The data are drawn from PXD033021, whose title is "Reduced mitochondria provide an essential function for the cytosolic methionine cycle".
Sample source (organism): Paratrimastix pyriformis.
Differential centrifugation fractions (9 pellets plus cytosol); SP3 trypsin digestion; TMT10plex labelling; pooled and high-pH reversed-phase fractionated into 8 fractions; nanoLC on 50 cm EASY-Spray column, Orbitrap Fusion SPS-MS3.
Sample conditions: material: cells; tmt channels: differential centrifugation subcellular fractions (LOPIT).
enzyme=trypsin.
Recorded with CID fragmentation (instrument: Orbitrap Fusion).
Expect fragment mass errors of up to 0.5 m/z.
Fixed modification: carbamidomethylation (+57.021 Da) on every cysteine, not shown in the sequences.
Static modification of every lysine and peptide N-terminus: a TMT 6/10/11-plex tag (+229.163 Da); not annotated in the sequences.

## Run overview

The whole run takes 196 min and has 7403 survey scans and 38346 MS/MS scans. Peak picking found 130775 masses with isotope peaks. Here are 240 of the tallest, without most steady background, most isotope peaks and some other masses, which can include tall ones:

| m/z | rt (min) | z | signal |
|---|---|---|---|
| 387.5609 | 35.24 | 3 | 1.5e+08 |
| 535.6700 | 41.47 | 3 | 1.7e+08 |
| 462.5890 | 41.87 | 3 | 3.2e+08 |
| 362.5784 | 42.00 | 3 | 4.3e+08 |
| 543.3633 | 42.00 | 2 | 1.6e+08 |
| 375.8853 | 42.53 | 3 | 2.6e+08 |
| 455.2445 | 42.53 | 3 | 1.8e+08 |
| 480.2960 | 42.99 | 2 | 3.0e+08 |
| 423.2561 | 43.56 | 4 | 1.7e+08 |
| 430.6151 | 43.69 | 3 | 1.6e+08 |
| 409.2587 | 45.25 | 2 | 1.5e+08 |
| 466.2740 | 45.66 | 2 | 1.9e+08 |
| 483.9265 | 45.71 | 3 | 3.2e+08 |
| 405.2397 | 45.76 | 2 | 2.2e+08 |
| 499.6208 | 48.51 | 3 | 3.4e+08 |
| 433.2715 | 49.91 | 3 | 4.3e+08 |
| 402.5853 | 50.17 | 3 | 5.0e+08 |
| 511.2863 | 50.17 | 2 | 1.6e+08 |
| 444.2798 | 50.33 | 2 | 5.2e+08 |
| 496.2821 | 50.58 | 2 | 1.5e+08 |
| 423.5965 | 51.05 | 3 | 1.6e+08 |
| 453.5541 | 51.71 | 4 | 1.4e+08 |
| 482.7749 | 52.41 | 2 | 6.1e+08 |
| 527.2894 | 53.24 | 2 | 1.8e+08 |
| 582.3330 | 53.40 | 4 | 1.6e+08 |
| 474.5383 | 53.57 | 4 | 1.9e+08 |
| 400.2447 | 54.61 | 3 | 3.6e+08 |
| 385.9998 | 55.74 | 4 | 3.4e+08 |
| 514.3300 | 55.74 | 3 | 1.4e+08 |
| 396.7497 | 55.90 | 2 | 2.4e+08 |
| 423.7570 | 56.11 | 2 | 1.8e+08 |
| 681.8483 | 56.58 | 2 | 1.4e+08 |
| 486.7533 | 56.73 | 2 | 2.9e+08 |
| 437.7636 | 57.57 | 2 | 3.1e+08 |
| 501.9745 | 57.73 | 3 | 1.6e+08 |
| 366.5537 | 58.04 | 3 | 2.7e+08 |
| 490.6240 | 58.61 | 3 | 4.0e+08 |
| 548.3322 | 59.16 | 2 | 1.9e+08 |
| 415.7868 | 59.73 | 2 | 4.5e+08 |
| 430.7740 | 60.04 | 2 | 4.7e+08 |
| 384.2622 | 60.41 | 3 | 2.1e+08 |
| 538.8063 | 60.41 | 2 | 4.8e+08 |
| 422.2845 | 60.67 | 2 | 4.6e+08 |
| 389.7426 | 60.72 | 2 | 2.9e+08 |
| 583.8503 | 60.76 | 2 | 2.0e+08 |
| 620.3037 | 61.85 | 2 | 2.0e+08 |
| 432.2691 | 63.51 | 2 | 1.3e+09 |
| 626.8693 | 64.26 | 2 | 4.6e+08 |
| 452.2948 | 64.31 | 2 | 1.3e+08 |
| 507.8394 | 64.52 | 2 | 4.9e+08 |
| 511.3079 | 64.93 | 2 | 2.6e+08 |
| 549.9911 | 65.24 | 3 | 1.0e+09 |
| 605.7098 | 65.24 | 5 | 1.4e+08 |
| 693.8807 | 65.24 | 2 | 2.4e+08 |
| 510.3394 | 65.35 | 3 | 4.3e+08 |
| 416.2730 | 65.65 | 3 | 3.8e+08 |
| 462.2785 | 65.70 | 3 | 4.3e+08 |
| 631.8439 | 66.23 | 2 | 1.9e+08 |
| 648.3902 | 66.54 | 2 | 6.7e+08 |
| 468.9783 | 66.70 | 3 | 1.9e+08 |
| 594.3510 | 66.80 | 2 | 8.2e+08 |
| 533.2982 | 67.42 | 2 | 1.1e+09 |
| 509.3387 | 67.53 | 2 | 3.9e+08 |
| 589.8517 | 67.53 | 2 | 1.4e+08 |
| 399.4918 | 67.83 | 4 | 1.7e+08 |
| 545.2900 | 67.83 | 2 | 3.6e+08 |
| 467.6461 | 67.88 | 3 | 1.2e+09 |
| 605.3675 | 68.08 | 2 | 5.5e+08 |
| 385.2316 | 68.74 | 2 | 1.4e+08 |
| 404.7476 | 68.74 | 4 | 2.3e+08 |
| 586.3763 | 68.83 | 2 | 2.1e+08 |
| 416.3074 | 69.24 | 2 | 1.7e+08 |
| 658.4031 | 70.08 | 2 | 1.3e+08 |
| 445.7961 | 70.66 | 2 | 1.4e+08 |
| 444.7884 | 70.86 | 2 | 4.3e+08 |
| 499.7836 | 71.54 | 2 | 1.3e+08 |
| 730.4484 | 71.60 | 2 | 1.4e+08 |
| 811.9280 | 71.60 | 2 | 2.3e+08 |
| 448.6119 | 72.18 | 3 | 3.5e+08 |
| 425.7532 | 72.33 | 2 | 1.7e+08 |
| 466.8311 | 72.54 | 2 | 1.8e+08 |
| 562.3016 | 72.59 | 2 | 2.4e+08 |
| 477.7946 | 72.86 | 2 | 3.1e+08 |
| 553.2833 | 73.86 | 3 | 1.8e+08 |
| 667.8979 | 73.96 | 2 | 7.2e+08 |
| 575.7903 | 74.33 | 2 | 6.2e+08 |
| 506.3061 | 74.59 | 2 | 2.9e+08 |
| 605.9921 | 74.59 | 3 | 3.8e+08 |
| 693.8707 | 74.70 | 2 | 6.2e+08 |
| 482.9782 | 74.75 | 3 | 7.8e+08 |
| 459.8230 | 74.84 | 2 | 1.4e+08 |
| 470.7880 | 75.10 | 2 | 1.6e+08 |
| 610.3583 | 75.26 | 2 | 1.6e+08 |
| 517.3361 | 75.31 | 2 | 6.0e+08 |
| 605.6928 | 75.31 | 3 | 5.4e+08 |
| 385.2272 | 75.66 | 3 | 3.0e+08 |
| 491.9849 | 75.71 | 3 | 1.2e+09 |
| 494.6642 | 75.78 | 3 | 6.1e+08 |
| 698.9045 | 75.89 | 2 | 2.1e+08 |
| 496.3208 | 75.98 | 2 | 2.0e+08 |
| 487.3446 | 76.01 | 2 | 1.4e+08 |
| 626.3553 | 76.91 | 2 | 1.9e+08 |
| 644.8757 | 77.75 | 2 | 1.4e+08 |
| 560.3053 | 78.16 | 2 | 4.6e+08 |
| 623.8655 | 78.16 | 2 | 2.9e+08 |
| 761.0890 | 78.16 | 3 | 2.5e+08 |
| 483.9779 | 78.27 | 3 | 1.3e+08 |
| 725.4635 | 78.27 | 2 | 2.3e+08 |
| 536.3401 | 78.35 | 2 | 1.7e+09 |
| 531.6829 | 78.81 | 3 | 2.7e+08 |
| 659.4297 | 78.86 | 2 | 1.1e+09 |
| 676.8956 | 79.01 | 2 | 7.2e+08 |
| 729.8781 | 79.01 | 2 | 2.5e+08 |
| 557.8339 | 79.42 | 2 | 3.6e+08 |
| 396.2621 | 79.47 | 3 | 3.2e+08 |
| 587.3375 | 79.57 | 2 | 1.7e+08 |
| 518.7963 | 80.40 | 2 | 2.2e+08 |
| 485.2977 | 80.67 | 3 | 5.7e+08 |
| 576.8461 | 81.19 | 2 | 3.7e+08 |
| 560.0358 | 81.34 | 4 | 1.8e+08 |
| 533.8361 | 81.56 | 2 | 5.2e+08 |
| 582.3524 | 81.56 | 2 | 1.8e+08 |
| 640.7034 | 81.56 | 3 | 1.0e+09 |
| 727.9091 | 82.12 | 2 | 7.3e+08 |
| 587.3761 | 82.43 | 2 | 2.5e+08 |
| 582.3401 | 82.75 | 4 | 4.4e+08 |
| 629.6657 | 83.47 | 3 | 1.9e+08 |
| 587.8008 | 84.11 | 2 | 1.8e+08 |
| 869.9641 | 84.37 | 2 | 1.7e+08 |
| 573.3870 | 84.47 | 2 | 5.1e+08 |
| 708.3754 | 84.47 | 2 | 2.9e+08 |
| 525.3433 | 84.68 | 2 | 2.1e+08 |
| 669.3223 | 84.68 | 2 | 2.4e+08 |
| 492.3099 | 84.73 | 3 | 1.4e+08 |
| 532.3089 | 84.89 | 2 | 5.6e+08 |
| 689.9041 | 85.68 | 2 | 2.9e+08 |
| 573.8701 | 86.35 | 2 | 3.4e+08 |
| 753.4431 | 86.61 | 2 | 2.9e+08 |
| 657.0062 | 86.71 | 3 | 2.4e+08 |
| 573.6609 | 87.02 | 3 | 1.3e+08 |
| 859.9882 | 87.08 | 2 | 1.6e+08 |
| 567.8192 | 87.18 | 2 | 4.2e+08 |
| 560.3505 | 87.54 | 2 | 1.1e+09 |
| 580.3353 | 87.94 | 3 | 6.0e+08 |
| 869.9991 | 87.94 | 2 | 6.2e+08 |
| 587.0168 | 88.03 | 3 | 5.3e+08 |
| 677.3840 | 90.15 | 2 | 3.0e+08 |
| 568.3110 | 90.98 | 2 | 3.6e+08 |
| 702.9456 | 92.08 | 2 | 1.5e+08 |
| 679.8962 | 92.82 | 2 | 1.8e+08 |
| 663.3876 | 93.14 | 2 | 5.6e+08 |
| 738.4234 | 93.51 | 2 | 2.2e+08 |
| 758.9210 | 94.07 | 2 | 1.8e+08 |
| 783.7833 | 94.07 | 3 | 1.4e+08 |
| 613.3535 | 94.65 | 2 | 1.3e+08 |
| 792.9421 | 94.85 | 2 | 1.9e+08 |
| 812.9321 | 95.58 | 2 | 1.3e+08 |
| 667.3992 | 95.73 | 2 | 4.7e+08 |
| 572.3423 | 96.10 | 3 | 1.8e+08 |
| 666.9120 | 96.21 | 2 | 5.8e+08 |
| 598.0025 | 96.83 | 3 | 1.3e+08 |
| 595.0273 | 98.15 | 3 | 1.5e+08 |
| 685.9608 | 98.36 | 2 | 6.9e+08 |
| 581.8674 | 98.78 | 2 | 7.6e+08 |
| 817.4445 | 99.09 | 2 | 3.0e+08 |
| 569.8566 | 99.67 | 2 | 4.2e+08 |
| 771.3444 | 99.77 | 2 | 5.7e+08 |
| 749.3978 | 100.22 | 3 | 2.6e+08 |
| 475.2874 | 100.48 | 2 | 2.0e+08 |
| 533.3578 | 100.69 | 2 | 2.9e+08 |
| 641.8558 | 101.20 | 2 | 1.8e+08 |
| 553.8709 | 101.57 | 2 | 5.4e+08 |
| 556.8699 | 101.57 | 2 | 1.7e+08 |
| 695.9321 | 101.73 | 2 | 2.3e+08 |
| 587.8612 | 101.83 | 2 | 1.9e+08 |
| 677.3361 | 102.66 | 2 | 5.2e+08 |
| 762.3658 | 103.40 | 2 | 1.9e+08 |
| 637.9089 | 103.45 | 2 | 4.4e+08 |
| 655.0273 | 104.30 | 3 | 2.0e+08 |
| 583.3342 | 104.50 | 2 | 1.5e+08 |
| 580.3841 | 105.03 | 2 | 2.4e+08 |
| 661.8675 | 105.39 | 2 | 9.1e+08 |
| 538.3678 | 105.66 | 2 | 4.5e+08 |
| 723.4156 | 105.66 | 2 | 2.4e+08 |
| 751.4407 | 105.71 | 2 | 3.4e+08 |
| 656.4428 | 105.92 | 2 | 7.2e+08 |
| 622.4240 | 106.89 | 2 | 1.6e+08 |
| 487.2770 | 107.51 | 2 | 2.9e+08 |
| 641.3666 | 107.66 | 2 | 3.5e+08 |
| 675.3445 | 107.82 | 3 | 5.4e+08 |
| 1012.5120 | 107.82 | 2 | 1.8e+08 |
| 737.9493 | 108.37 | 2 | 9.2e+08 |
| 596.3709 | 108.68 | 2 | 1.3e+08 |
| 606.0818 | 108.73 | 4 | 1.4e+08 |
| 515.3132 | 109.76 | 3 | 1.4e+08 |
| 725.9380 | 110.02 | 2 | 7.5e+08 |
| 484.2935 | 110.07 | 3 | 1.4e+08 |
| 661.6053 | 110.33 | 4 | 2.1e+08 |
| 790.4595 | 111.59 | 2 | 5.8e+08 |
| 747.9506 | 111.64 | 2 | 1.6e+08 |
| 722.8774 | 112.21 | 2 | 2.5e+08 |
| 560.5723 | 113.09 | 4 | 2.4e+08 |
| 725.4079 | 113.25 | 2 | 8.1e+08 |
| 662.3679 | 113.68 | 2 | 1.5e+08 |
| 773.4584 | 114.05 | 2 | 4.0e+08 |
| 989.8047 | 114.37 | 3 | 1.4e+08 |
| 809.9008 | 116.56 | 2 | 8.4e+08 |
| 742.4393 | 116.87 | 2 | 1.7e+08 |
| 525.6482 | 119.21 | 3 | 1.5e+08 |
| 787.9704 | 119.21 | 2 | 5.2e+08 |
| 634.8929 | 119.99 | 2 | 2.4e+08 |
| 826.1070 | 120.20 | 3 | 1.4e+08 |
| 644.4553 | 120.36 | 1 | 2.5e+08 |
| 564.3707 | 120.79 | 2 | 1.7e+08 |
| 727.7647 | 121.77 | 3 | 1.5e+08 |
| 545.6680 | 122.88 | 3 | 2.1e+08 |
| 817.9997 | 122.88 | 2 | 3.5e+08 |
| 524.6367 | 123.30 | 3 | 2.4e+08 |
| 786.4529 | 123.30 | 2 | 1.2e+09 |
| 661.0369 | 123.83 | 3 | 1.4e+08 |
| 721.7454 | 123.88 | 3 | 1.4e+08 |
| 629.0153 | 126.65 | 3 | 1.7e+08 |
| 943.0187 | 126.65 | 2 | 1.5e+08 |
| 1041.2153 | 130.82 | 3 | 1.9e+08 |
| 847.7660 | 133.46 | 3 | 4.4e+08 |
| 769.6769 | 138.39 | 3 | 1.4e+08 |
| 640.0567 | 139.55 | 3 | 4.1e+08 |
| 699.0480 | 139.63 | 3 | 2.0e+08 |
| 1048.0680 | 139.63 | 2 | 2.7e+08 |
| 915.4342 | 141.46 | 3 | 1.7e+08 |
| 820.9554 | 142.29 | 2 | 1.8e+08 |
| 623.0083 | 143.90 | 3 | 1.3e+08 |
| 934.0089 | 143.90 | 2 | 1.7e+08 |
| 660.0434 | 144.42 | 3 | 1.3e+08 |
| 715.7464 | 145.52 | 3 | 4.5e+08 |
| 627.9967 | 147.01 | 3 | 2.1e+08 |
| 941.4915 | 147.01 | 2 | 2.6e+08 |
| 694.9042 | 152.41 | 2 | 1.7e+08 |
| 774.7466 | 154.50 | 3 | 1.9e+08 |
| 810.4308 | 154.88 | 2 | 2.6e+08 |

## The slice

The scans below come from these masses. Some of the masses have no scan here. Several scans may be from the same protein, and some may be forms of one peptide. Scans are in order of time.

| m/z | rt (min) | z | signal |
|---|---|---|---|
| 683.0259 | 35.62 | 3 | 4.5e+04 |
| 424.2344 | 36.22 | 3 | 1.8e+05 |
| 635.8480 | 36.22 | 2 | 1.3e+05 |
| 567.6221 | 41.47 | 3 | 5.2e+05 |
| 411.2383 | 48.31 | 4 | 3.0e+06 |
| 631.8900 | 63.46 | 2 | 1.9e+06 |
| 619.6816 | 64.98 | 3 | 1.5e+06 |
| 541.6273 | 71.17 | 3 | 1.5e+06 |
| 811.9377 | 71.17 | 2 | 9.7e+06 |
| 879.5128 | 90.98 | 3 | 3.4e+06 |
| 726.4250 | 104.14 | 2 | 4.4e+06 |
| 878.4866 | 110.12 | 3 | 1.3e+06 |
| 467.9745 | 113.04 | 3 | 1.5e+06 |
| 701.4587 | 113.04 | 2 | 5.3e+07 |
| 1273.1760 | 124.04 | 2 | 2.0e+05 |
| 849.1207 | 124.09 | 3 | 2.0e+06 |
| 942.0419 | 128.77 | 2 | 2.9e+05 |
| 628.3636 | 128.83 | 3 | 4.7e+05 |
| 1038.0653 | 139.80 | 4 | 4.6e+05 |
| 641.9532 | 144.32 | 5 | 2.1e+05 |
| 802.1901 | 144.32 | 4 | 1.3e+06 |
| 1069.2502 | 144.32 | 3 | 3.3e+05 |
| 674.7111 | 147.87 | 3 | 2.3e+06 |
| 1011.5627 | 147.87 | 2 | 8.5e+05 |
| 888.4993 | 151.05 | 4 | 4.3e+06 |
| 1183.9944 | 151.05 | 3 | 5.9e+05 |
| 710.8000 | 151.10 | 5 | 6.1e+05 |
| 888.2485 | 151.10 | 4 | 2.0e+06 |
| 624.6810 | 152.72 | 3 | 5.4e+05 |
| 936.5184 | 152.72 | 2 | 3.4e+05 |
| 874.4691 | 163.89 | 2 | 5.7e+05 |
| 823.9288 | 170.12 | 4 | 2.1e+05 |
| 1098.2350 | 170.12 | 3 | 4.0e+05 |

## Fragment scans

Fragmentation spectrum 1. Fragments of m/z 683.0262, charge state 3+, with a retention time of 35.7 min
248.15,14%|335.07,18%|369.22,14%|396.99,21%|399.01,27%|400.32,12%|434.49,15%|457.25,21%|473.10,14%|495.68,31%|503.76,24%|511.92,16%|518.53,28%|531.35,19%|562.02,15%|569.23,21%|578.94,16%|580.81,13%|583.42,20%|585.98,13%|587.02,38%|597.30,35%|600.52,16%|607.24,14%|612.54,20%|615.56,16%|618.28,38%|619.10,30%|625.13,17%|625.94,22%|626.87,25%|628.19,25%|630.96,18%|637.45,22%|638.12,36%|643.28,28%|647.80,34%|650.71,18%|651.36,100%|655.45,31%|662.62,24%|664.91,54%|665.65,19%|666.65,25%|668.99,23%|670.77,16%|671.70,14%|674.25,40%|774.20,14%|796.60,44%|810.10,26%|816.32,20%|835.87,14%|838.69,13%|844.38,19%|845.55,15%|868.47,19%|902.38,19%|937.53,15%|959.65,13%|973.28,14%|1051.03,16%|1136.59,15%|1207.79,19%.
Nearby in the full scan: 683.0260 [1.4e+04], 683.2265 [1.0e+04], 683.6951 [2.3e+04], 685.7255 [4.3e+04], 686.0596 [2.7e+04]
Identified fragments: 457.25: y4, 844.38: y8, 838.69: y16^2, 597.30: b4, 651.36: b5-NH3
Potential peptides:
1. AAPQAQAQAHTQSAPQGR (confidence 0.90)
Protein: Conserved oligomeric Golgi complex subunit 1 (COG1) (PAPYR_441, A0ABQ8V0K5)

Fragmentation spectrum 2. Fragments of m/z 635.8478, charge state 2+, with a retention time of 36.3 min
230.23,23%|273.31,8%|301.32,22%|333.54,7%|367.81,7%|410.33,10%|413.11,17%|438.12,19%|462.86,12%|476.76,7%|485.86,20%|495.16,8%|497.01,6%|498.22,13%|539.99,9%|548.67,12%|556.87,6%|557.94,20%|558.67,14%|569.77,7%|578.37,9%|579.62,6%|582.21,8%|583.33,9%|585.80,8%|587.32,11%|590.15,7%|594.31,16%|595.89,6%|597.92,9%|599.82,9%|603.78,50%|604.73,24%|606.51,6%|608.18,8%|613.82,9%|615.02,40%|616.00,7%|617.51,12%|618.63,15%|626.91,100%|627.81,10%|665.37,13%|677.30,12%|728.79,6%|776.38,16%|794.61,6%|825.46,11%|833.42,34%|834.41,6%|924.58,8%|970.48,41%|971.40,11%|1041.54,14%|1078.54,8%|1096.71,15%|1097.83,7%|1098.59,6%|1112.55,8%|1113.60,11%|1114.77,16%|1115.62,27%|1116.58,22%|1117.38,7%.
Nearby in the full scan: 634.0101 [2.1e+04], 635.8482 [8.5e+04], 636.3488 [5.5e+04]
Identified fragments: 677.30: y6, 776.38: y7, 833.42: y8, 970.48: y9, 485.86: y9^2, 301.32: b1, 438.12: b2, 495.16: b3, 594.31: b4, 665.37: b5, 825.46: b6, 924.58: b7, 462.86: b7^2, 498.22: b8^2, 476.76: y9-H2O^2, 1078.54: b9-H2O, 273.31: a1, 410.33: a2, 626.91: prec-H2O^2, 834.41: y8 iso1, 971.40: y9 iso1
Potential peptides:
1. AHGVACVATR (confidence 0.99)
Protein: Conserved oligomeric Golgi complex subunit 1 (COG1) (PAPYR_441, A0ABQ8V0K5)

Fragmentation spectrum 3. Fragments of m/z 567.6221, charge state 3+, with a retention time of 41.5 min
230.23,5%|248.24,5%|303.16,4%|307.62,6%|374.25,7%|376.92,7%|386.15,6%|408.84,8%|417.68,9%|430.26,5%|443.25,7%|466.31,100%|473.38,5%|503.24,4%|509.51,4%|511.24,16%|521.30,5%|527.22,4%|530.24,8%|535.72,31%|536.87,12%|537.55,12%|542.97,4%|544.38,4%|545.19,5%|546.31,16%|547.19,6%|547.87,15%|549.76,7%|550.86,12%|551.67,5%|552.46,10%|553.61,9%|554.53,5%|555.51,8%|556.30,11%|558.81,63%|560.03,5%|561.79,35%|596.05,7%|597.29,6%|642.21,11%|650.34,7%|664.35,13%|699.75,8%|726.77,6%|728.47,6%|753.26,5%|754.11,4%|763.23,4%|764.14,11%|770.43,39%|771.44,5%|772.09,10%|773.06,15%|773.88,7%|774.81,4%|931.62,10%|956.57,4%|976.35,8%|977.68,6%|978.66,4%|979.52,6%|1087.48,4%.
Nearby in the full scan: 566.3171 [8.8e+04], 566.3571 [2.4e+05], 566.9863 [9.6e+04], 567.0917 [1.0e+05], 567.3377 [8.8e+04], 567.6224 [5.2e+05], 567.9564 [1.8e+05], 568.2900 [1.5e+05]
Identified fragments: 303.16: y2, 374.25: y3, 511.24: y4, 642.21: y5, 770.43: y6, 956.57: y8, 1087.48: y9, 544.38: y9^2, 931.62: b6, 466.31: b6^2, 530.24: b7^2, 596.05: b8^2, 664.35: b9^2, 764.14: b11^2, 728.47: b4-NH3, 535.72: y9-H2O^2 or y9-NH3^2, 561.79: prec-H2O^3, 771.44: y6 iso1
Potential peptides:
1. RVEMADQMHAQR (confidence 0.99)
Protein: Ubiquitin-conjugating enzyme E2 7 (PAPYR_2059, A0ABQ8URL3)

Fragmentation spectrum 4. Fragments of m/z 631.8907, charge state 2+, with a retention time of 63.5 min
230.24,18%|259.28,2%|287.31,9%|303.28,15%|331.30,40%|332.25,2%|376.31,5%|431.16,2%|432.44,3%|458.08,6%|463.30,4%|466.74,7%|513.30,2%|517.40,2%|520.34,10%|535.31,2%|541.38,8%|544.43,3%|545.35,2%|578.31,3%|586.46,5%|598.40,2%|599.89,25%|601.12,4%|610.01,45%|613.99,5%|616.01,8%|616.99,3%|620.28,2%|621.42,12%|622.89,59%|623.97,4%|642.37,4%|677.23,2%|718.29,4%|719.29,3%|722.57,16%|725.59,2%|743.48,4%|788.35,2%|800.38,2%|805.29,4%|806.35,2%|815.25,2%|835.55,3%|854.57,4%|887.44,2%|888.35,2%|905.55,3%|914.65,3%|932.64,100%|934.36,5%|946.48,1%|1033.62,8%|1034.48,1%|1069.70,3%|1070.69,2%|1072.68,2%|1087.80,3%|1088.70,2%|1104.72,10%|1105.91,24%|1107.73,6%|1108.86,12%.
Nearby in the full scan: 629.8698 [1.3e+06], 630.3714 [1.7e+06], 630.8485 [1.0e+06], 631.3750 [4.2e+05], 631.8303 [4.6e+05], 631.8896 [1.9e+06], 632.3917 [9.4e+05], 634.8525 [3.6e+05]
Identified fragments: 376.31: y1, 463.30: y2, 520.34: y3, 621.42: y4, 722.57: y5, 835.55: y6, 932.64: y7, 331.30: b1, 541.38: b3, 642.37: b4, 743.48: b5, 887.44: b7, 914.65: y7-H2O, 303.28: a1, 513.30: a3, 622.89: prec-H2O^2
Potential peptides:
1. TPLTTGSK (confidence 0.99)
Protein: Uncharacterized protein (PAPYR_9296, A0ABQ8U8R2)

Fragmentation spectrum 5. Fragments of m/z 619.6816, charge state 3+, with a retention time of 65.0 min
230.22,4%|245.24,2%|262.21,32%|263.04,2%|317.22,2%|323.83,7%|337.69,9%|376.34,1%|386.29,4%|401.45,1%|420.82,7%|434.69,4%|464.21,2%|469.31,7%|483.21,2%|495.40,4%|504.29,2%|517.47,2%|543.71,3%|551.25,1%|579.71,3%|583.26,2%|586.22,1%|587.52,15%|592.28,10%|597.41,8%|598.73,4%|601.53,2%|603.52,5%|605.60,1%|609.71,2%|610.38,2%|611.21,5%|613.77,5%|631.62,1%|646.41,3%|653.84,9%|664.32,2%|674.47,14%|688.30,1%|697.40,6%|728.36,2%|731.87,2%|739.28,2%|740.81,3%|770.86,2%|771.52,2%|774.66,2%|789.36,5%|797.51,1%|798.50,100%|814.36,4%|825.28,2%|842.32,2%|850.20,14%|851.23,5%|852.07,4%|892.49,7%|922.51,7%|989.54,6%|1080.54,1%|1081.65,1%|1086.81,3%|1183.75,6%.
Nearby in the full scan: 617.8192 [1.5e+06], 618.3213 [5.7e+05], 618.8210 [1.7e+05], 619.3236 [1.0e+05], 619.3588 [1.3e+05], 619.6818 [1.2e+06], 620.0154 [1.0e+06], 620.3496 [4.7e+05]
Identified fragments: 262.21: y2, 664.32: y6, 892.49: y8, 989.54: y9, 495.40: y9^2, 1183.75: y11, 592.28: y11^2, 317.22: b1, 674.47: b2, 337.69: b2^2, 771.52: b3, 386.29: b3^2, 597.41: b7^2, 653.84: b8^2, 697.40: b9^2, 798.50: b11^2
Potential peptides:
1. SKPPPPMLSSDSR (confidence 0.99)
Protein: Uncharacterized protein (PAPYR_39, A0ABQ8UW90)

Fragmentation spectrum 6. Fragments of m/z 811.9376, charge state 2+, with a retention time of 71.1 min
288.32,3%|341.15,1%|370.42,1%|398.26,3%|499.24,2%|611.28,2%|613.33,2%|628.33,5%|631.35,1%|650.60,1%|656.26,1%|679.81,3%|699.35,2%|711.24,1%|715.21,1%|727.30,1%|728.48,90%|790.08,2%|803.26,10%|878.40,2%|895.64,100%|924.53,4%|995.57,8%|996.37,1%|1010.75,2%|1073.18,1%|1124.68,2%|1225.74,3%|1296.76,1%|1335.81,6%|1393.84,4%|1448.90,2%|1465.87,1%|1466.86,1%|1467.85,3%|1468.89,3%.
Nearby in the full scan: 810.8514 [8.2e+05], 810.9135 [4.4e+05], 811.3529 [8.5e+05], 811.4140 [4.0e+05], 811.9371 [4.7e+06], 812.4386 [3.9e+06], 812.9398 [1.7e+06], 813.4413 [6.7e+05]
Identified fragments: 288.32: y2, 628.33: y5, 699.35: y6, 895.64: y8, 1225.74: y11, 398.26: b2, 728.48: b5, 924.53: b7, 995.57: b8, 1335.81: b11, 1448.90: b12, 611.28: y5-NH3, 803.26: prec-H2O^2
Potential peptides:
1. PATNDPVAPNEIR (confidence 0.99)
Protein: Ribonucleases P/MRP protein subunit RPP25 (PAPYR_6540, A0ABQ8UJH5)

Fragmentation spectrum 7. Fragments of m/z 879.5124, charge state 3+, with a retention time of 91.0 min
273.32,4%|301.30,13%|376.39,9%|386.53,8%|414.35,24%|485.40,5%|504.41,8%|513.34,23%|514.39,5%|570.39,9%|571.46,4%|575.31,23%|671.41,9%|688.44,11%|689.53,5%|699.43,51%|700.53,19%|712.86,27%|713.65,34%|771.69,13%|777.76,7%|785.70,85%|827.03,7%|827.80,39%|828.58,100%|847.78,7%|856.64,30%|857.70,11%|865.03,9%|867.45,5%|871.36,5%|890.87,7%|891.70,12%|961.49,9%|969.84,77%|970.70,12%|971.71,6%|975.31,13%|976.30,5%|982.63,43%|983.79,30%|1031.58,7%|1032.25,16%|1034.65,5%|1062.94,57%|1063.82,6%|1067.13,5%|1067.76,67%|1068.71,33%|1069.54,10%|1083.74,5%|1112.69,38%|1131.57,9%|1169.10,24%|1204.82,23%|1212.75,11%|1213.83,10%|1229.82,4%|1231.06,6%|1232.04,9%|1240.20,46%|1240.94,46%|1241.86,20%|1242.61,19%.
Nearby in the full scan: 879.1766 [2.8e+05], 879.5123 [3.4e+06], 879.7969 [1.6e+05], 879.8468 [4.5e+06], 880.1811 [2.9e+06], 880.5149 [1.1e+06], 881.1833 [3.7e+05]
Identified fragments: 376.39: y1, 504.41: y2, 575.31: y3, 688.44: y4, 856.64: y6, 1067.76: y8, 712.86: y9^2, 777.76: y10^2, 827.80: y11^2, 969.84: y14^2, 1062.94: y16^2, 1169.10: y18^2, 301.30: b1, 414.35: b2, 513.34: b3, 570.39: b4, 699.43: b5, 867.45: b7, 982.63: b8, 1083.74: b9, 1212.75: b10, 785.70: b11^2, 975.31: b15^2, 1031.58: b16^2, 1067.13: b17^2, 1131.57: b18^2, 273.32: a1, 485.40: a3, 671.41: y4-NH3 or a5, 514.39: b3 iso1, 571.46: b4 iso1, 689.53: y4 iso1, 700.53: b5 iso1, 857.70: y6 iso1, 983.79: b8 iso1, 1068.71: y8 iso1, 1213.83: b10 iso1
Potential peptides:
1. ALVGEPADTEKPNPALAQK (confidence 0.99)
Protein: Uncharacterized protein (PAPYR_39, A0ABQ8UW90)

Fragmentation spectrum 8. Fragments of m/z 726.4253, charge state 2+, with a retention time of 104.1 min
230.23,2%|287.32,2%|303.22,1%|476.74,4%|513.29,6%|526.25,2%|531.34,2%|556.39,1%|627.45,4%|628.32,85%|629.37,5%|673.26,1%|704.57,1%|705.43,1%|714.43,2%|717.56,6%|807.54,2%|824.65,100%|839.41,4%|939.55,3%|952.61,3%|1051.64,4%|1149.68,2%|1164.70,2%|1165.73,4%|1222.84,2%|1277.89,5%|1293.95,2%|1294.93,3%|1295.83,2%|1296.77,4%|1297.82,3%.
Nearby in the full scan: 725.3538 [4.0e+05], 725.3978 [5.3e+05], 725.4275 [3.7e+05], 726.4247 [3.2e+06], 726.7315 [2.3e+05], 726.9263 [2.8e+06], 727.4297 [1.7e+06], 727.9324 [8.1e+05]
Identified fragments: 824.65: y7, 939.55: y8, 1165.73: y10, 513.29: b3, 628.32: b4, 839.41: b6, 952.61: b7, 1164.70: b9, 1277.89: b10, 717.56: prec-H2O^2, 629.37: b4 iso1
Potential peptides:
1. GPEDPNLVLLR (confidence 0.99)
Protein: PH domain-containing protein (PAPYR_9573, A0ABQ8UC73)

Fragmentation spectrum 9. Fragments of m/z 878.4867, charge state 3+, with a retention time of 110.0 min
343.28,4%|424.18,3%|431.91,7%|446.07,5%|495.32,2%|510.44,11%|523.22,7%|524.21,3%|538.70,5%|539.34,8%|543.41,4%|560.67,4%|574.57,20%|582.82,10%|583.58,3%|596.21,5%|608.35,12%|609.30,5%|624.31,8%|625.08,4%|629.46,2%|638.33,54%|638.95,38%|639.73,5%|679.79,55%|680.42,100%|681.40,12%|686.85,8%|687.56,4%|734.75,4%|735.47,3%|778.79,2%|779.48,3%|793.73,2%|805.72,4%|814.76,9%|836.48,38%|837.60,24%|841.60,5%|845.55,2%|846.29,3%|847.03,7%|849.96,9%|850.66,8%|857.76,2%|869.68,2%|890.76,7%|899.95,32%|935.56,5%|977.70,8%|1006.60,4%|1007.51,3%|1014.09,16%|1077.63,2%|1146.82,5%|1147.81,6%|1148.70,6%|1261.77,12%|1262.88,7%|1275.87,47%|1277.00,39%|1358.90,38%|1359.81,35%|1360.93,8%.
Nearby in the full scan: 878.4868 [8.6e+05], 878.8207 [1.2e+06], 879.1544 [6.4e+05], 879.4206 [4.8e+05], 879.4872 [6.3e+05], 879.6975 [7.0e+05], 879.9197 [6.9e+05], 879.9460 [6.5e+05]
Identified fragments: 608.35: y6, 836.48: y8, 935.56: y9, 1006.60: y10, 1077.63: y11, 582.82: y12^2, 1261.77: y13, 1358.90: y14, 679.79: y14^2, 977.70: y20^2, 543.41: b3, 510.44: b7^2, 1147.81: b9, 1275.87: b10, 638.33: b10^2, 686.85: b11^2, 814.76: b14^2, 849.96: b15^2, 899.95: b16^2, 574.57: b9^2 or y12-NH3^2, 609.30: y6 iso1, 837.60: y8 iso1, 1007.51: y10 iso1, 1262.88: y13 iso1, 1277.00: b10 iso1, 1359.81: y14 iso1
Potential peptides:
1. ISLHPIEGAQPPSAAVPMPPAPAR (confidence 0.99)
Protein: Ribonucleases P/MRP protein subunit RPP25 (PAPYR_6540, A0ABQ8UJH5)

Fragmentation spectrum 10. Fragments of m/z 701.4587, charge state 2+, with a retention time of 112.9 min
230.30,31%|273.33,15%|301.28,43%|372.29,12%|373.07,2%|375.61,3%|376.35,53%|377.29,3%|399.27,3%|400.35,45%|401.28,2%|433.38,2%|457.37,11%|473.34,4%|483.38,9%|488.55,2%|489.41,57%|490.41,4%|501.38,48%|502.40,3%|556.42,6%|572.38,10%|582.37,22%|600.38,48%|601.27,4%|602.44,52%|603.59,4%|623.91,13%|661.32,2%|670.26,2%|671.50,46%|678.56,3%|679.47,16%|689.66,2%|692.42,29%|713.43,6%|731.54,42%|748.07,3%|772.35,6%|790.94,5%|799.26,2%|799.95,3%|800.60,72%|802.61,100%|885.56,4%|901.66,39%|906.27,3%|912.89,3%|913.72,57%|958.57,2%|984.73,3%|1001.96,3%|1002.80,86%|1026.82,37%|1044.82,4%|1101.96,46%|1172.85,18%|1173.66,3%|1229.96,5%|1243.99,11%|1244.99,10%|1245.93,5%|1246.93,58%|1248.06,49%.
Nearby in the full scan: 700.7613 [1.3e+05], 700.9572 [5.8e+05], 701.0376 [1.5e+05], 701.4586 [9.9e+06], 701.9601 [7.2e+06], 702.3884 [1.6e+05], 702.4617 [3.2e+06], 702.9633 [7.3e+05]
Identified fragments: 376.35: y1, 489.41: y2, 602.44: y3, 731.54: y4, 802.61: y5, 901.66: y6, 1002.80: y7, 1101.96: y8, 301.28: b1, 400.35: b2, 501.38: b3, 600.38: b4, 671.50: b5, 800.60: b6, 913.72: b7, 1026.82: b8, 984.73: y7-H2O, 483.38: b3-H2O, 582.37: b4-H2O, 273.33: a1, 372.29: a2, 473.34: a3, 572.38: a4, 885.56: a7, 692.42: prec-H2O^2, 377.29: y1 iso1, 401.28: b2 iso1, 490.41: y2 iso1, 502.40: b3 iso1, 601.27: b4 iso1, 603.59: y3 iso1
Potential peptides:
1. AVTVAEILK (confidence 0.99)
Protein: Ribonucleases P/MRP protein subunit RPP25 (PAPYR_6540, A0ABQ8UJH5)

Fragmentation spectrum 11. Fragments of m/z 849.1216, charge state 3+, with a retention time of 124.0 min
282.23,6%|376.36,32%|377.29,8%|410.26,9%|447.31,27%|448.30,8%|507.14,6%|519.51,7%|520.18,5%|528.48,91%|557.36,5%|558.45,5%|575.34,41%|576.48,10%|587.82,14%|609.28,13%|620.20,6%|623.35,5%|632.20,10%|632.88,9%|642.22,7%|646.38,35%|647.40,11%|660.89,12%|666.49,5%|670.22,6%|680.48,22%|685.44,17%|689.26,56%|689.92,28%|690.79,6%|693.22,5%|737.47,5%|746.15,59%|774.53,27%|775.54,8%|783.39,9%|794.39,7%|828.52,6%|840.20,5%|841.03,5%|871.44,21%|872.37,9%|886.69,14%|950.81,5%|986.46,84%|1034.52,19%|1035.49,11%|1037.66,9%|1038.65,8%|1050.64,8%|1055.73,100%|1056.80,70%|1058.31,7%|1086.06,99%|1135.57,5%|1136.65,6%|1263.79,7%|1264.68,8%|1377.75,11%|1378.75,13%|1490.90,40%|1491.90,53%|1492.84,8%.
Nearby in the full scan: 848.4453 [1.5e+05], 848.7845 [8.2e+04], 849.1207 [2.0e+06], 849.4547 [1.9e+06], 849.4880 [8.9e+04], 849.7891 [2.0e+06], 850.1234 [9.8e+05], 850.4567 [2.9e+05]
Identified fragments: 376.36: y1, 447.31: y2, 575.34: y3, 646.38: y4, 774.53: y5, 1055.73: y8, 528.48: y8^2, 642.22: y11^2, 685.44: b4, 871.44: b6, 1034.52: b7, 1135.57: b8, 1263.79: b10, 632.20: b10^2, 660.89: b11^2, 1377.75: b12, 689.26: b12^2, 1490.90: b13, 746.15: b13^2, 794.39: b14^2, 886.69: b16^2, 950.81: b17^2, 986.46: b18^2, 557.36: y3-H2O, 558.45: y3-NH3, 828.52: y6-NH3, 1037.66: y8-H2O, 623.35: b10-H2O^2, 680.48: b12-H2O^2, 377.29: y1 iso1, 448.30: y2 iso1, 576.48: y3 iso1, 647.40: y4 iso1, 775.54: y5 iso1, 872.37: b6 iso1, 1035.49: b7 iso1, 1056.80: y8 iso1
Potential peptides:
1. DGPWGEYTGAGGLPLAQAQAK (confidence 0.99)
Protein: PH domain-containing protein (PAPYR_9573, A0ABQ8UC73)

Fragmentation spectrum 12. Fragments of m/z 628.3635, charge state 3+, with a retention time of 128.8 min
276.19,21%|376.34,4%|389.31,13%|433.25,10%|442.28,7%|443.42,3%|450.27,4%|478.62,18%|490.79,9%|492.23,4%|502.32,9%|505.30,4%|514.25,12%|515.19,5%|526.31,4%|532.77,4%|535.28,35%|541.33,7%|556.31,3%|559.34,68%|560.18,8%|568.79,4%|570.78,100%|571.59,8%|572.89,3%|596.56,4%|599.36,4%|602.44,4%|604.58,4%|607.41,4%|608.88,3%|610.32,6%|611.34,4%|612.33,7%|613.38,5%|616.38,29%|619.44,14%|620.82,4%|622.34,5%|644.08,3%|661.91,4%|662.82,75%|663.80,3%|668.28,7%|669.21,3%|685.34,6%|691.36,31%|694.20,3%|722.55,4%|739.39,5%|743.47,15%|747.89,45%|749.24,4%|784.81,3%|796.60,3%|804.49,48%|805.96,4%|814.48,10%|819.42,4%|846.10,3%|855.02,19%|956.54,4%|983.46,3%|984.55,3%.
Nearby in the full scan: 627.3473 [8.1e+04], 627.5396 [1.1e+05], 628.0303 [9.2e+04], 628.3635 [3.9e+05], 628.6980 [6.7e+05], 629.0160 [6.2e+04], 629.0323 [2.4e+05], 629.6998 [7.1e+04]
Identified fragments: 276.19: y2, 389.31: y3, 502.32: y4, 559.34: y5, 743.47: y7, 814.48: y8, 984.55: y10, 572.89: y11^2, 685.34: y13^2, 514.25: b4, 739.39: b6, 956.54: b8, 478.62: b8^2, 535.28: b9^2, 570.78: b10^2, 662.82: b12^2, 691.36: b13^2, 747.89: b14^2, 804.49: b15^2, 855.02: b16^2, 541.33: y5-H2O, 612.33: y6-H2O, 515.19: b4 iso1, 560.18: y5 iso1
Potential peptides:
1. AAAAPQCGLALAGLLTR (confidence 0.99)
Protein: Conserved oligomeric Golgi complex subunit 1 (COG1) (PAPYR_441, A0ABQ8V0K5)

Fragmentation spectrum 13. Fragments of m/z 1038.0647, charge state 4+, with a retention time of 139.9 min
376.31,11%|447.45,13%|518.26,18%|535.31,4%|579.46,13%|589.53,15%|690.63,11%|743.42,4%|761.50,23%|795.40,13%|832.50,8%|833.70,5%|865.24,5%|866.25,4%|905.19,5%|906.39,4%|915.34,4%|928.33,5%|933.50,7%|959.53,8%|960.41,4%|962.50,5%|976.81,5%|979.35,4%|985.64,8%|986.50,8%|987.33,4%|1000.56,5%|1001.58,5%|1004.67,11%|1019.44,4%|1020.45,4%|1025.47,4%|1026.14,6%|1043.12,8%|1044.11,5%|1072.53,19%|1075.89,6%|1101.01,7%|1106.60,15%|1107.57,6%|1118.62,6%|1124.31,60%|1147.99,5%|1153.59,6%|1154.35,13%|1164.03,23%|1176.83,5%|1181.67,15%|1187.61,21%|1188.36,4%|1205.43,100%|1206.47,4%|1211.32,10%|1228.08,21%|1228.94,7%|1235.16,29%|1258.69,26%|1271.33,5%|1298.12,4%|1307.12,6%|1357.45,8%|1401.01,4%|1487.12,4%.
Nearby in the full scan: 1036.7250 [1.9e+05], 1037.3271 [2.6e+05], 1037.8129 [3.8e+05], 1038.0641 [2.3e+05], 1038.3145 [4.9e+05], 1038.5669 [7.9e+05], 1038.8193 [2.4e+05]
Identified fragments: 376.31: y1, 447.45: y2, 518.26: y3, 589.53: y4, 690.63: y5, 761.50: y6, 832.50: y7, 933.50: y8, 1004.67: y9, 1176.83: y11, 1205.43: y35^3, 535.31: b3, 579.46: b7^2, 1000.56: b15^2, 1164.03: b19^2, 1228.08: b21^2, 1271.33: b22^2, 1357.45: b24^2, 1401.01: b25^2, 743.42: y6-H2O, 986.50: y9-H2O, 987.33: y9-H2O iso1
Potential peptides:
1. FSAPAPKPTVDDSDIAAALGASATSTATAATAATAAAK with an M+1 precursor (confidence 0.99)
Protein: Uncharacterized protein (PAPYR_5278, A0ABQ8UHR1)

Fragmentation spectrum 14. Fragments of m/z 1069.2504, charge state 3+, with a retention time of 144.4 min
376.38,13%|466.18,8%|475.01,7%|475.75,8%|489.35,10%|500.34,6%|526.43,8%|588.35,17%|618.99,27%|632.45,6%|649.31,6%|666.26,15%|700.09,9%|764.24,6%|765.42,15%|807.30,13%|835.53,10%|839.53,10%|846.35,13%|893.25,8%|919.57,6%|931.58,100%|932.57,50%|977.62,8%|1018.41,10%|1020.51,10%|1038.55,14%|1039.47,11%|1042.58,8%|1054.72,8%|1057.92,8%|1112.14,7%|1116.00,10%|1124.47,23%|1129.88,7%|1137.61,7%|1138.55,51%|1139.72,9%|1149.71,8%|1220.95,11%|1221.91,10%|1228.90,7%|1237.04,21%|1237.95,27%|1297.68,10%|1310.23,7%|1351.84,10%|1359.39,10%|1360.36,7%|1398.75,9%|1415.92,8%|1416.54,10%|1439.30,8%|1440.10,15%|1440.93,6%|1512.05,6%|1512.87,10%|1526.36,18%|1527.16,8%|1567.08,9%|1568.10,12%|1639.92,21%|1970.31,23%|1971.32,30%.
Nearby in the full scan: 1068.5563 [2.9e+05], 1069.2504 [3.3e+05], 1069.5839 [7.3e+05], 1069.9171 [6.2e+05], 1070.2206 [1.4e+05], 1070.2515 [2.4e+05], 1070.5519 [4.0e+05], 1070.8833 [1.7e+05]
Identified fragments: 376.38: y1, 489.35: y2, 588.35: y3, 931.58: y6, 618.99: y9^2, 1351.84: y10, 1567.08: y12, 1220.95: y20^2, 1439.30: y24^2, 666.26: b4, 765.42: b5, 1038.55: b8, 1398.75: b11, 700.09: b11^2, 1639.92: b13, 1138.55: b19^2, 1359.39: b23^2, 1415.92: b24^2, 649.31: b4-NH3, 1020.51: b8-H2O, 932.57: y6 iso1, 1039.47: b8 iso1
Potential peptides:
1. VSSYVTTATQMLQSQDPAHPFVVIK (confidence 0.99)
Protein: Ribonucleases P/MRP protein subunit RPP25 (PAPYR_6540, A0ABQ8UJH5)

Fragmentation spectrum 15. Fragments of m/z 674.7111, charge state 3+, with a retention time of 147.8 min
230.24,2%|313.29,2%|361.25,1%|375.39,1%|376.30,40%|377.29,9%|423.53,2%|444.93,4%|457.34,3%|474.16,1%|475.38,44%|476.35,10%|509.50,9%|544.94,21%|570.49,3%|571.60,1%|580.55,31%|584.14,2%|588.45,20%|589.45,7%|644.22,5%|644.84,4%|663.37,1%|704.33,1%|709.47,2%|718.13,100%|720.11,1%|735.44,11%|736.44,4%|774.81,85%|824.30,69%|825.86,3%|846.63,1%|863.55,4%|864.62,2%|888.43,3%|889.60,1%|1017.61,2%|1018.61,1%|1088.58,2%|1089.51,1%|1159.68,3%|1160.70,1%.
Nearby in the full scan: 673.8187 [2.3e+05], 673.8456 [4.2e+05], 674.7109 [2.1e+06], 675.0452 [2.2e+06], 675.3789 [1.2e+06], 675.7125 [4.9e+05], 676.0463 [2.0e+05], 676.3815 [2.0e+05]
Identified fragments: 376.30: y1, 475.38: y2, 588.45: y3, 735.44: y4, 863.55: y5, 888.43: b6, 444.93: b6^2, 1017.61: b7, 509.50: b7^2, 1088.58: b8, 544.94: b8^2, 1159.68: b9, 580.55: b9^2, 774.81: b12^2, 824.30: b13^2, 457.34: y2-H2O, 570.49: y3-H2O, 377.29: y1 iso1, 476.35: y2 iso1, 571.60: y3-H2O iso1, 736.44: y4 iso1, 864.62: y5 iso1, 889.60: b6 iso1, 1018.61: b7 iso1, 1089.51: b8 iso1, 1160.70: b9 iso1
Potential peptides:
1. MPMEGLEAAQFLVK (confidence 0.99)
Protein: Uncharacterized protein (PAPYR_5278, A0ABQ8UHR1)

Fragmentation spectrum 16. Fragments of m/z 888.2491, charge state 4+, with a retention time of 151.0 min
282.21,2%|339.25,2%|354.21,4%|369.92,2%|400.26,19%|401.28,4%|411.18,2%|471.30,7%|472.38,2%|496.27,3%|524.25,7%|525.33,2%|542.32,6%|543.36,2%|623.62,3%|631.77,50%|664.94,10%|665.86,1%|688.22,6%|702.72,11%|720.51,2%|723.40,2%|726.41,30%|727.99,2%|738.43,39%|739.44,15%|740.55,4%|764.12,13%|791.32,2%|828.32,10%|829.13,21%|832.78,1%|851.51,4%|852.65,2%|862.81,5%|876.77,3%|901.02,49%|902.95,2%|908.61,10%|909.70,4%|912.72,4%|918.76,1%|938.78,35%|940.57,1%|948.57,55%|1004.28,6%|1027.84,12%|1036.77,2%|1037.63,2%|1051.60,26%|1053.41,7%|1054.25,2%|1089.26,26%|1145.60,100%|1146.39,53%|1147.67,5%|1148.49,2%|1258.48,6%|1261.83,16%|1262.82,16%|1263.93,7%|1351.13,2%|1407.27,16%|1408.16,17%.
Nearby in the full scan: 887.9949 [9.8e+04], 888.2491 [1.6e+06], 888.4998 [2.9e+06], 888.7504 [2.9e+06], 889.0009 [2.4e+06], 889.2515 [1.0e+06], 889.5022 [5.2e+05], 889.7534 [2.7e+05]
Identified fragments: 400.26: y4, 471.30: y5, 542.32: y6, 738.43: y8, 908.61: y10, 1036.77: y11, 1261.83: y13, 631.77: y13^2, 688.22: y14^2, 723.40: b4, 912.72: b16^2, 1053.41: b19^2, 1145.60: b21^2, 1407.27: b26^2, 524.25: y6-H2O, 1147.67: y12-NH3, 828.32: y17^2 or b14^2, 401.28: y4 iso1, 472.38: y5 iso1, 525.33: y6-H2O iso1, 543.36: y6 iso1, 739.44: y8 iso1, 909.70: y10 iso1, 1037.63: y11 iso1, 1148.49: y12-NH3 iso1, 1262.82: y13 iso1
Potential peptides:
1. QFFAAGPFLPHGGVPAAPLALPQQGLPVAAPAGR (confidence 0.90)
Protein: Ribonucleases P/MRP protein subunit RPP25 (PAPYR_6540, A0ABQ8UJH5)

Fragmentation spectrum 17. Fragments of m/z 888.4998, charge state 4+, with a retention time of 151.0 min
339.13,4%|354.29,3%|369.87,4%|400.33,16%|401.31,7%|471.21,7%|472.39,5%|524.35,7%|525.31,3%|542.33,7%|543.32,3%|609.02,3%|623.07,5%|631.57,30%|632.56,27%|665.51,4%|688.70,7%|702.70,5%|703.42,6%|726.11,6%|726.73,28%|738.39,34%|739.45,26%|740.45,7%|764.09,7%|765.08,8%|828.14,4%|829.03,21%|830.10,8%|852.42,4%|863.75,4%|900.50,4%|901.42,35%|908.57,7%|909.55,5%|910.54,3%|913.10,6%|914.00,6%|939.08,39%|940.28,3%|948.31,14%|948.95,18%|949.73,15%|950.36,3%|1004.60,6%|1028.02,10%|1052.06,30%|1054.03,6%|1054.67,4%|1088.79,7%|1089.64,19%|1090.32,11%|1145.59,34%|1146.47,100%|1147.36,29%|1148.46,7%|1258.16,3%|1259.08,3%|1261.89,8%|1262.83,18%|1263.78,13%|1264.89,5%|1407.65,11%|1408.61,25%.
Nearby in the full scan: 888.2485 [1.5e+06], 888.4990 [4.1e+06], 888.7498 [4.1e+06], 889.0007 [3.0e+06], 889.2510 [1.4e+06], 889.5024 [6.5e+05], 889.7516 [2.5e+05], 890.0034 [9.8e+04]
Relative to scan 16, this peptide measures about 1.00 Da heavier. The peaks in common include scan 16's b21^2, b26^2, y4, y6, y8, y10, y13 and y13^2.
Identified fragments: 400.33: y4, 542.33: y6, 738.39: y8, 369.87: y8^2, 908.57: y10, 1261.89: y13, 631.57: y13^2, 948.31: y20^2, 1054.67: y23^2, 852.42: b6, 913.10: b16^2, 948.95: b17^2, 1145.59: b21^2, 1407.65: b26^2, 524.35: y6-H2O, 525.31: y6-H2O iso1, 543.32: y6 iso1
Potential peptides:
1. Q[+0.9840]FFAAGPFLPHGGVPAAPLALPQQGLPVAAPAGR (confidence 0.70)
2. QFFAAGPFLPHGGVPAAPLALPQQGLPVAAPAGR with an M+1 precursor (confidence 0.20)
Either deamidation, or the instrument picked a heavier isotope.
Protein: Ribonucleases P/MRP protein subunit RPP25 (PAPYR_6540, A0ABQ8UJH5)

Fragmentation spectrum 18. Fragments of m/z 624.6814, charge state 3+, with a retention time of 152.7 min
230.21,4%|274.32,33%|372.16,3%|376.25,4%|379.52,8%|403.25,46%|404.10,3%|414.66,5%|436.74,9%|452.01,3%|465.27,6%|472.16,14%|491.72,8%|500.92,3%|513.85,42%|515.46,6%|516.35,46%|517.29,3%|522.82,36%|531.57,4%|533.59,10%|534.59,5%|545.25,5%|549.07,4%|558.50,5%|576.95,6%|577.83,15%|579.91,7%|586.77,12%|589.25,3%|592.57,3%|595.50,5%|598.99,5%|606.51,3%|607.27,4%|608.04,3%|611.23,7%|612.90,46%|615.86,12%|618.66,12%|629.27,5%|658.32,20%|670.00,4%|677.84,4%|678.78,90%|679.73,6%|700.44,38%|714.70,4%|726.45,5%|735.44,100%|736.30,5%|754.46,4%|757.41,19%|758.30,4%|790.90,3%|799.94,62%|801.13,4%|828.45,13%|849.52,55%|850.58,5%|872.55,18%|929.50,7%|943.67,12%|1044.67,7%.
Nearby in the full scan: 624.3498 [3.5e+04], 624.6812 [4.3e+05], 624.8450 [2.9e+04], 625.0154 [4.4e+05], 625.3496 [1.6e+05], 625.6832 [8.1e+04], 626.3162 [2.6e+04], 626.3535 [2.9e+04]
Identified fragments: 274.32: y2, 403.25: y3, 516.35: y4, 629.27: y5, 700.44: y6, 828.45: y7, 929.50: y8, 465.27: y8^2, 500.92: y9^2, 558.50: y10^2, 545.25: b3, 658.32: b4, 872.55: b6, 436.74: b6^2, 943.67: b7, 472.16: b7^2, 1044.67: b8, 522.82: b8^2, 586.77: b9^2, 678.78: b11^2, 735.44: b12^2, 799.94: b13^2, 849.52: b14^2, 513.85: b8-H2O^2, 577.83: b9-H2O^2, 757.41: b5 or y14^2, 618.66: prec-H2O^3, 404.10: y3 iso1
Potential peptides:
1. EDAIVDATQALLEVR (confidence 0.99)
Protein: Conserved oligomeric Golgi complex subunit 1 (COG1) (PAPYR_441, A0ABQ8V0K5)

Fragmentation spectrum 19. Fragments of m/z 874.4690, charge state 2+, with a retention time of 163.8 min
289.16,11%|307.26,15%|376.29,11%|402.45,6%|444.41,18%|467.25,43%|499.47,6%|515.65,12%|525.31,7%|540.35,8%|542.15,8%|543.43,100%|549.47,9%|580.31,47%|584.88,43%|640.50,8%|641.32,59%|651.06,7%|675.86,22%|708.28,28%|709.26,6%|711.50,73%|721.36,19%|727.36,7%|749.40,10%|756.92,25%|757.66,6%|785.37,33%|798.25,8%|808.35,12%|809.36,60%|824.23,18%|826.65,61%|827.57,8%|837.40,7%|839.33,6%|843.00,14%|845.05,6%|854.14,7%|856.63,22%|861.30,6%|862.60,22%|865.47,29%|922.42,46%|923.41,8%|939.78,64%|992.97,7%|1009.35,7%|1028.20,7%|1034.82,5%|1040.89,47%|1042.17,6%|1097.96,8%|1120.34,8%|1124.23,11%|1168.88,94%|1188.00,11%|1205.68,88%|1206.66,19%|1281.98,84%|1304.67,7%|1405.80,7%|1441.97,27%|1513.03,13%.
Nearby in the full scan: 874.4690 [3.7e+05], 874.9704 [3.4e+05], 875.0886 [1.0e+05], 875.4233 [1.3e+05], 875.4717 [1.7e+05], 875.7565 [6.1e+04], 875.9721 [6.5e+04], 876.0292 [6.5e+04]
Identified fragments: nothing assigned
Potential peptides: none found

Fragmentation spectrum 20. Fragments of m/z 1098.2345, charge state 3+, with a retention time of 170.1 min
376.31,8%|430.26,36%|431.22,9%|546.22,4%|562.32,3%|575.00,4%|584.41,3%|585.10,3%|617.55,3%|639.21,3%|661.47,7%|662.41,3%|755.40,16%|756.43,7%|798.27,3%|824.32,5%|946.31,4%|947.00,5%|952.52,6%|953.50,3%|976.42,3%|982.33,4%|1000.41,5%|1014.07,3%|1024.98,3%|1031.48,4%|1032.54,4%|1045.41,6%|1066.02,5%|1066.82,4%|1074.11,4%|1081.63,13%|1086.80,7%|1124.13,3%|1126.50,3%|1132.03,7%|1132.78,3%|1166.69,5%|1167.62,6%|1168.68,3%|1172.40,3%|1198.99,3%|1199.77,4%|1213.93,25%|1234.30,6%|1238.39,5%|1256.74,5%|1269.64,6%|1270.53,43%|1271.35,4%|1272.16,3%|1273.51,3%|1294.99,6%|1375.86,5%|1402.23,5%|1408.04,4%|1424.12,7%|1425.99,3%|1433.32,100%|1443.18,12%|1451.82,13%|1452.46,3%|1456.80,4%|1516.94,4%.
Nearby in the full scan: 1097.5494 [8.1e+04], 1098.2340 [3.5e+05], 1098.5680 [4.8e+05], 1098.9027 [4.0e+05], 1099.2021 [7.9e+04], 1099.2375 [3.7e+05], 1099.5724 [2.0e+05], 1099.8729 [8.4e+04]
Identified fragments: 430.26: y4, 755.40: y7, 562.32: b3, 661.47: b4, 952.52: b6, 1166.69: b8, 431.22: y4 iso1, 662.41: b4 iso1, 756.43: y7 iso1, 953.50: b6 iso1
Potential peptides:
1. SMNVYQLTQIGSLLMTDHYIPLDPASR (confidence 0.90)
Protein: Ribonucleases P/MRP protein subunit RPP25 (PAPYR_6540, A0ABQ8UJH5)

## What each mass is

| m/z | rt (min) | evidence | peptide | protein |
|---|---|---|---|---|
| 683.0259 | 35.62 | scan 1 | AAPQAQAQAHTQSAPQGR | Conserved oligomeric Golgi complex subunit 1 (COG1) (A0ABQ8V0K5) |
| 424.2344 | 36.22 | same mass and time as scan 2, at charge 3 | AHGVACVATR | Conserved oligomeric Golgi complex subunit 1 (COG1) (A0ABQ8V0K5) |
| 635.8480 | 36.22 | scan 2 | AHGVACVATR | Conserved oligomeric Golgi complex subunit 1 (COG1) (A0ABQ8V0K5) |
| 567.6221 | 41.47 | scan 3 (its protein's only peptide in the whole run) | RVEMADQMHAQR | Ubiquitin-conjugating enzyme E2 7 (A0ABQ8URL3) (rests on one peptide) |
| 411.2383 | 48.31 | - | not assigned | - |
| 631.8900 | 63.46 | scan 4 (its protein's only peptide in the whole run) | TPLTTGSK | Uncharacterized protein (A0ABQ8U8R2) (rests on one peptide) |
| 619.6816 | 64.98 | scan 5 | SKPPPPMLSSDSR | Uncharacterized protein (A0ABQ8UW90) |
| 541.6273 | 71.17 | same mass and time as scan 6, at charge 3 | PATNDPVAPNEIR | Ribonucleases P/MRP protein subunit RPP25 (A0ABQ8UJH5) |
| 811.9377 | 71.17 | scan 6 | PATNDPVAPNEIR | Ribonucleases P/MRP protein subunit RPP25 (A0ABQ8UJH5) |
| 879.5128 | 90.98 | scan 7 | ALVGEPADTEKPNPALAQK | Uncharacterized protein (A0ABQ8UW90) |
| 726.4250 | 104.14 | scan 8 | GPEDPNLVLLR | PH domain-containing protein (A0ABQ8UC73) |
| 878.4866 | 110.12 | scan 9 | ISLHPIEGAQPPSAAVPMPPAPAR | Ribonucleases P/MRP protein subunit RPP25 (A0ABQ8UJH5) |
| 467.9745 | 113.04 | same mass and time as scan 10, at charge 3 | AVTVAEILK | Ribonucleases P/MRP protein subunit RPP25 (A0ABQ8UJH5) |
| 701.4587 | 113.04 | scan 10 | AVTVAEILK | Ribonucleases P/MRP protein subunit RPP25 (A0ABQ8UJH5) |
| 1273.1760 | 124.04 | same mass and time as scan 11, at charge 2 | DGPWGEYTGAGGLPLAQAQAK | PH domain-containing protein (A0ABQ8UC73) |
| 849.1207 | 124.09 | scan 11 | DGPWGEYTGAGGLPLAQAQAK | PH domain-containing protein (A0ABQ8UC73) |
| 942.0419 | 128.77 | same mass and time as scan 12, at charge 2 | AAAAPQCGLALAGLLTR | Conserved oligomeric Golgi complex subunit 1 (COG1) (A0ABQ8V0K5) |
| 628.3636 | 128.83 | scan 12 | AAAAPQCGLALAGLLTR | Conserved oligomeric Golgi complex subunit 1 (COG1) (A0ABQ8V0K5) |
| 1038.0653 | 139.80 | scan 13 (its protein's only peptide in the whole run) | FSAPAPKPTVDDSDIAAALGASATSTATAATAATAAAK with an M+1 precursor | Uncharacterized protein (A0ABQ8UHR1) (rests on one peptide) |
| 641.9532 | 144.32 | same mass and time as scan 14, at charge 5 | VSSYVTTATQMLQSQDPAHPFVVIK | Ribonucleases P/MRP protein subunit RPP25 (A0ABQ8UJH5) |
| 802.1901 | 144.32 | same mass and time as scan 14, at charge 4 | VSSYVTTATQMLQSQDPAHPFVVIK | Ribonucleases P/MRP protein subunit RPP25 (A0ABQ8UJH5) |
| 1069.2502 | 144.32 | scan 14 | VSSYVTTATQMLQSQDPAHPFVVIK | Ribonucleases P/MRP protein subunit RPP25 (A0ABQ8UJH5) |
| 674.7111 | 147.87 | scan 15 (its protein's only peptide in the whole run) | MPMEGLEAAQFLVK | Uncharacterized protein (A0ABQ8UHR1) (rests on one peptide) |
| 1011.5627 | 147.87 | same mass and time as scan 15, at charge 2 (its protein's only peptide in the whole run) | MPMEGLEAAQFLVK | Uncharacterized protein (A0ABQ8UHR1) (rests on one peptide) |
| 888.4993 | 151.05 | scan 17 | Q[+0.9840]FFAAGPFLPHGGVPAAPLALPQQGLPVAAPAGR (uncertain) | Ribonucleases P/MRP protein subunit RPP25 (A0ABQ8UJH5) |
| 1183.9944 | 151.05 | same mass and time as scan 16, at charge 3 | QFFAAGPFLPHGGVPAAPLALPQQGLPVAAPAGR | Ribonucleases P/MRP protein subunit RPP25 (A0ABQ8UJH5) |
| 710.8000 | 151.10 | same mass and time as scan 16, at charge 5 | QFFAAGPFLPHGGVPAAPLALPQQGLPVAAPAGR | Ribonucleases P/MRP protein subunit RPP25 (A0ABQ8UJH5) |
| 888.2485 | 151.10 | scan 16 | QFFAAGPFLPHGGVPAAPLALPQQGLPVAAPAGR | Ribonucleases P/MRP protein subunit RPP25 (A0ABQ8UJH5) |
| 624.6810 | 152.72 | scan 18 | EDAIVDATQALLEVR | Conserved oligomeric Golgi complex subunit 1 (COG1) (A0ABQ8V0K5) |
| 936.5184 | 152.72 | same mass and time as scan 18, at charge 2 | EDAIVDATQALLEVR | Conserved oligomeric Golgi complex subunit 1 (COG1) (A0ABQ8V0K5) |
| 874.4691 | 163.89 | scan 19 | not assigned | - |
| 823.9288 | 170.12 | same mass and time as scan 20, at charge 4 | SMNVYQLTQIGSLLMTDHYIPLDPASR | Ribonucleases P/MRP protein subunit RPP25 (A0ABQ8UJH5) |
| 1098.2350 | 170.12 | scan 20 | SMNVYQLTQIGSLLMTDHYIPLDPASR | Ribonucleases P/MRP protein subunit RPP25 (A0ABQ8UJH5) |

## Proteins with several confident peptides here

- Scans 1, 2, 12 and 18: 4 peptides of Conserved oligomeric Golgi complex subunit 1 (COG1) (PAPYR_441, A0ABQ8V0K5). These scans cover residues 317-334, 342-356, 773-789 and 920-929 of its 1078 residues.
- Scans 5 and 7: 2 peptides of Uncharacterized protein (PAPYR_39, A0ABQ8UW90). These scans cover residues 26-38 and 62-80 of its 330 residues.
- Scans 6, 9, 10, 14, 16, 17 and 20: 6 peptides of Ribonucleases P/MRP protein subunit RPP25 (PAPYR_6540, A0ABQ8UJH5). These scans cover residues 19-31, 38-62, 71-79, 81-107, 124-147 and 205-238 of its 266 residues.
- Scans 8 and 11: 2 peptides of PH domain-containing protein (PAPYR_9573, A0ABQ8UC73). These scans cover residues 1172-1192 and 1495-1505 of its 1641 residues.
- Scans 13 and 15: 2 peptides of Uncharacterized protein (PAPYR_5278, A0ABQ8UHR1). These scans cover residues 326-363 and 454-467 of its 634 residues.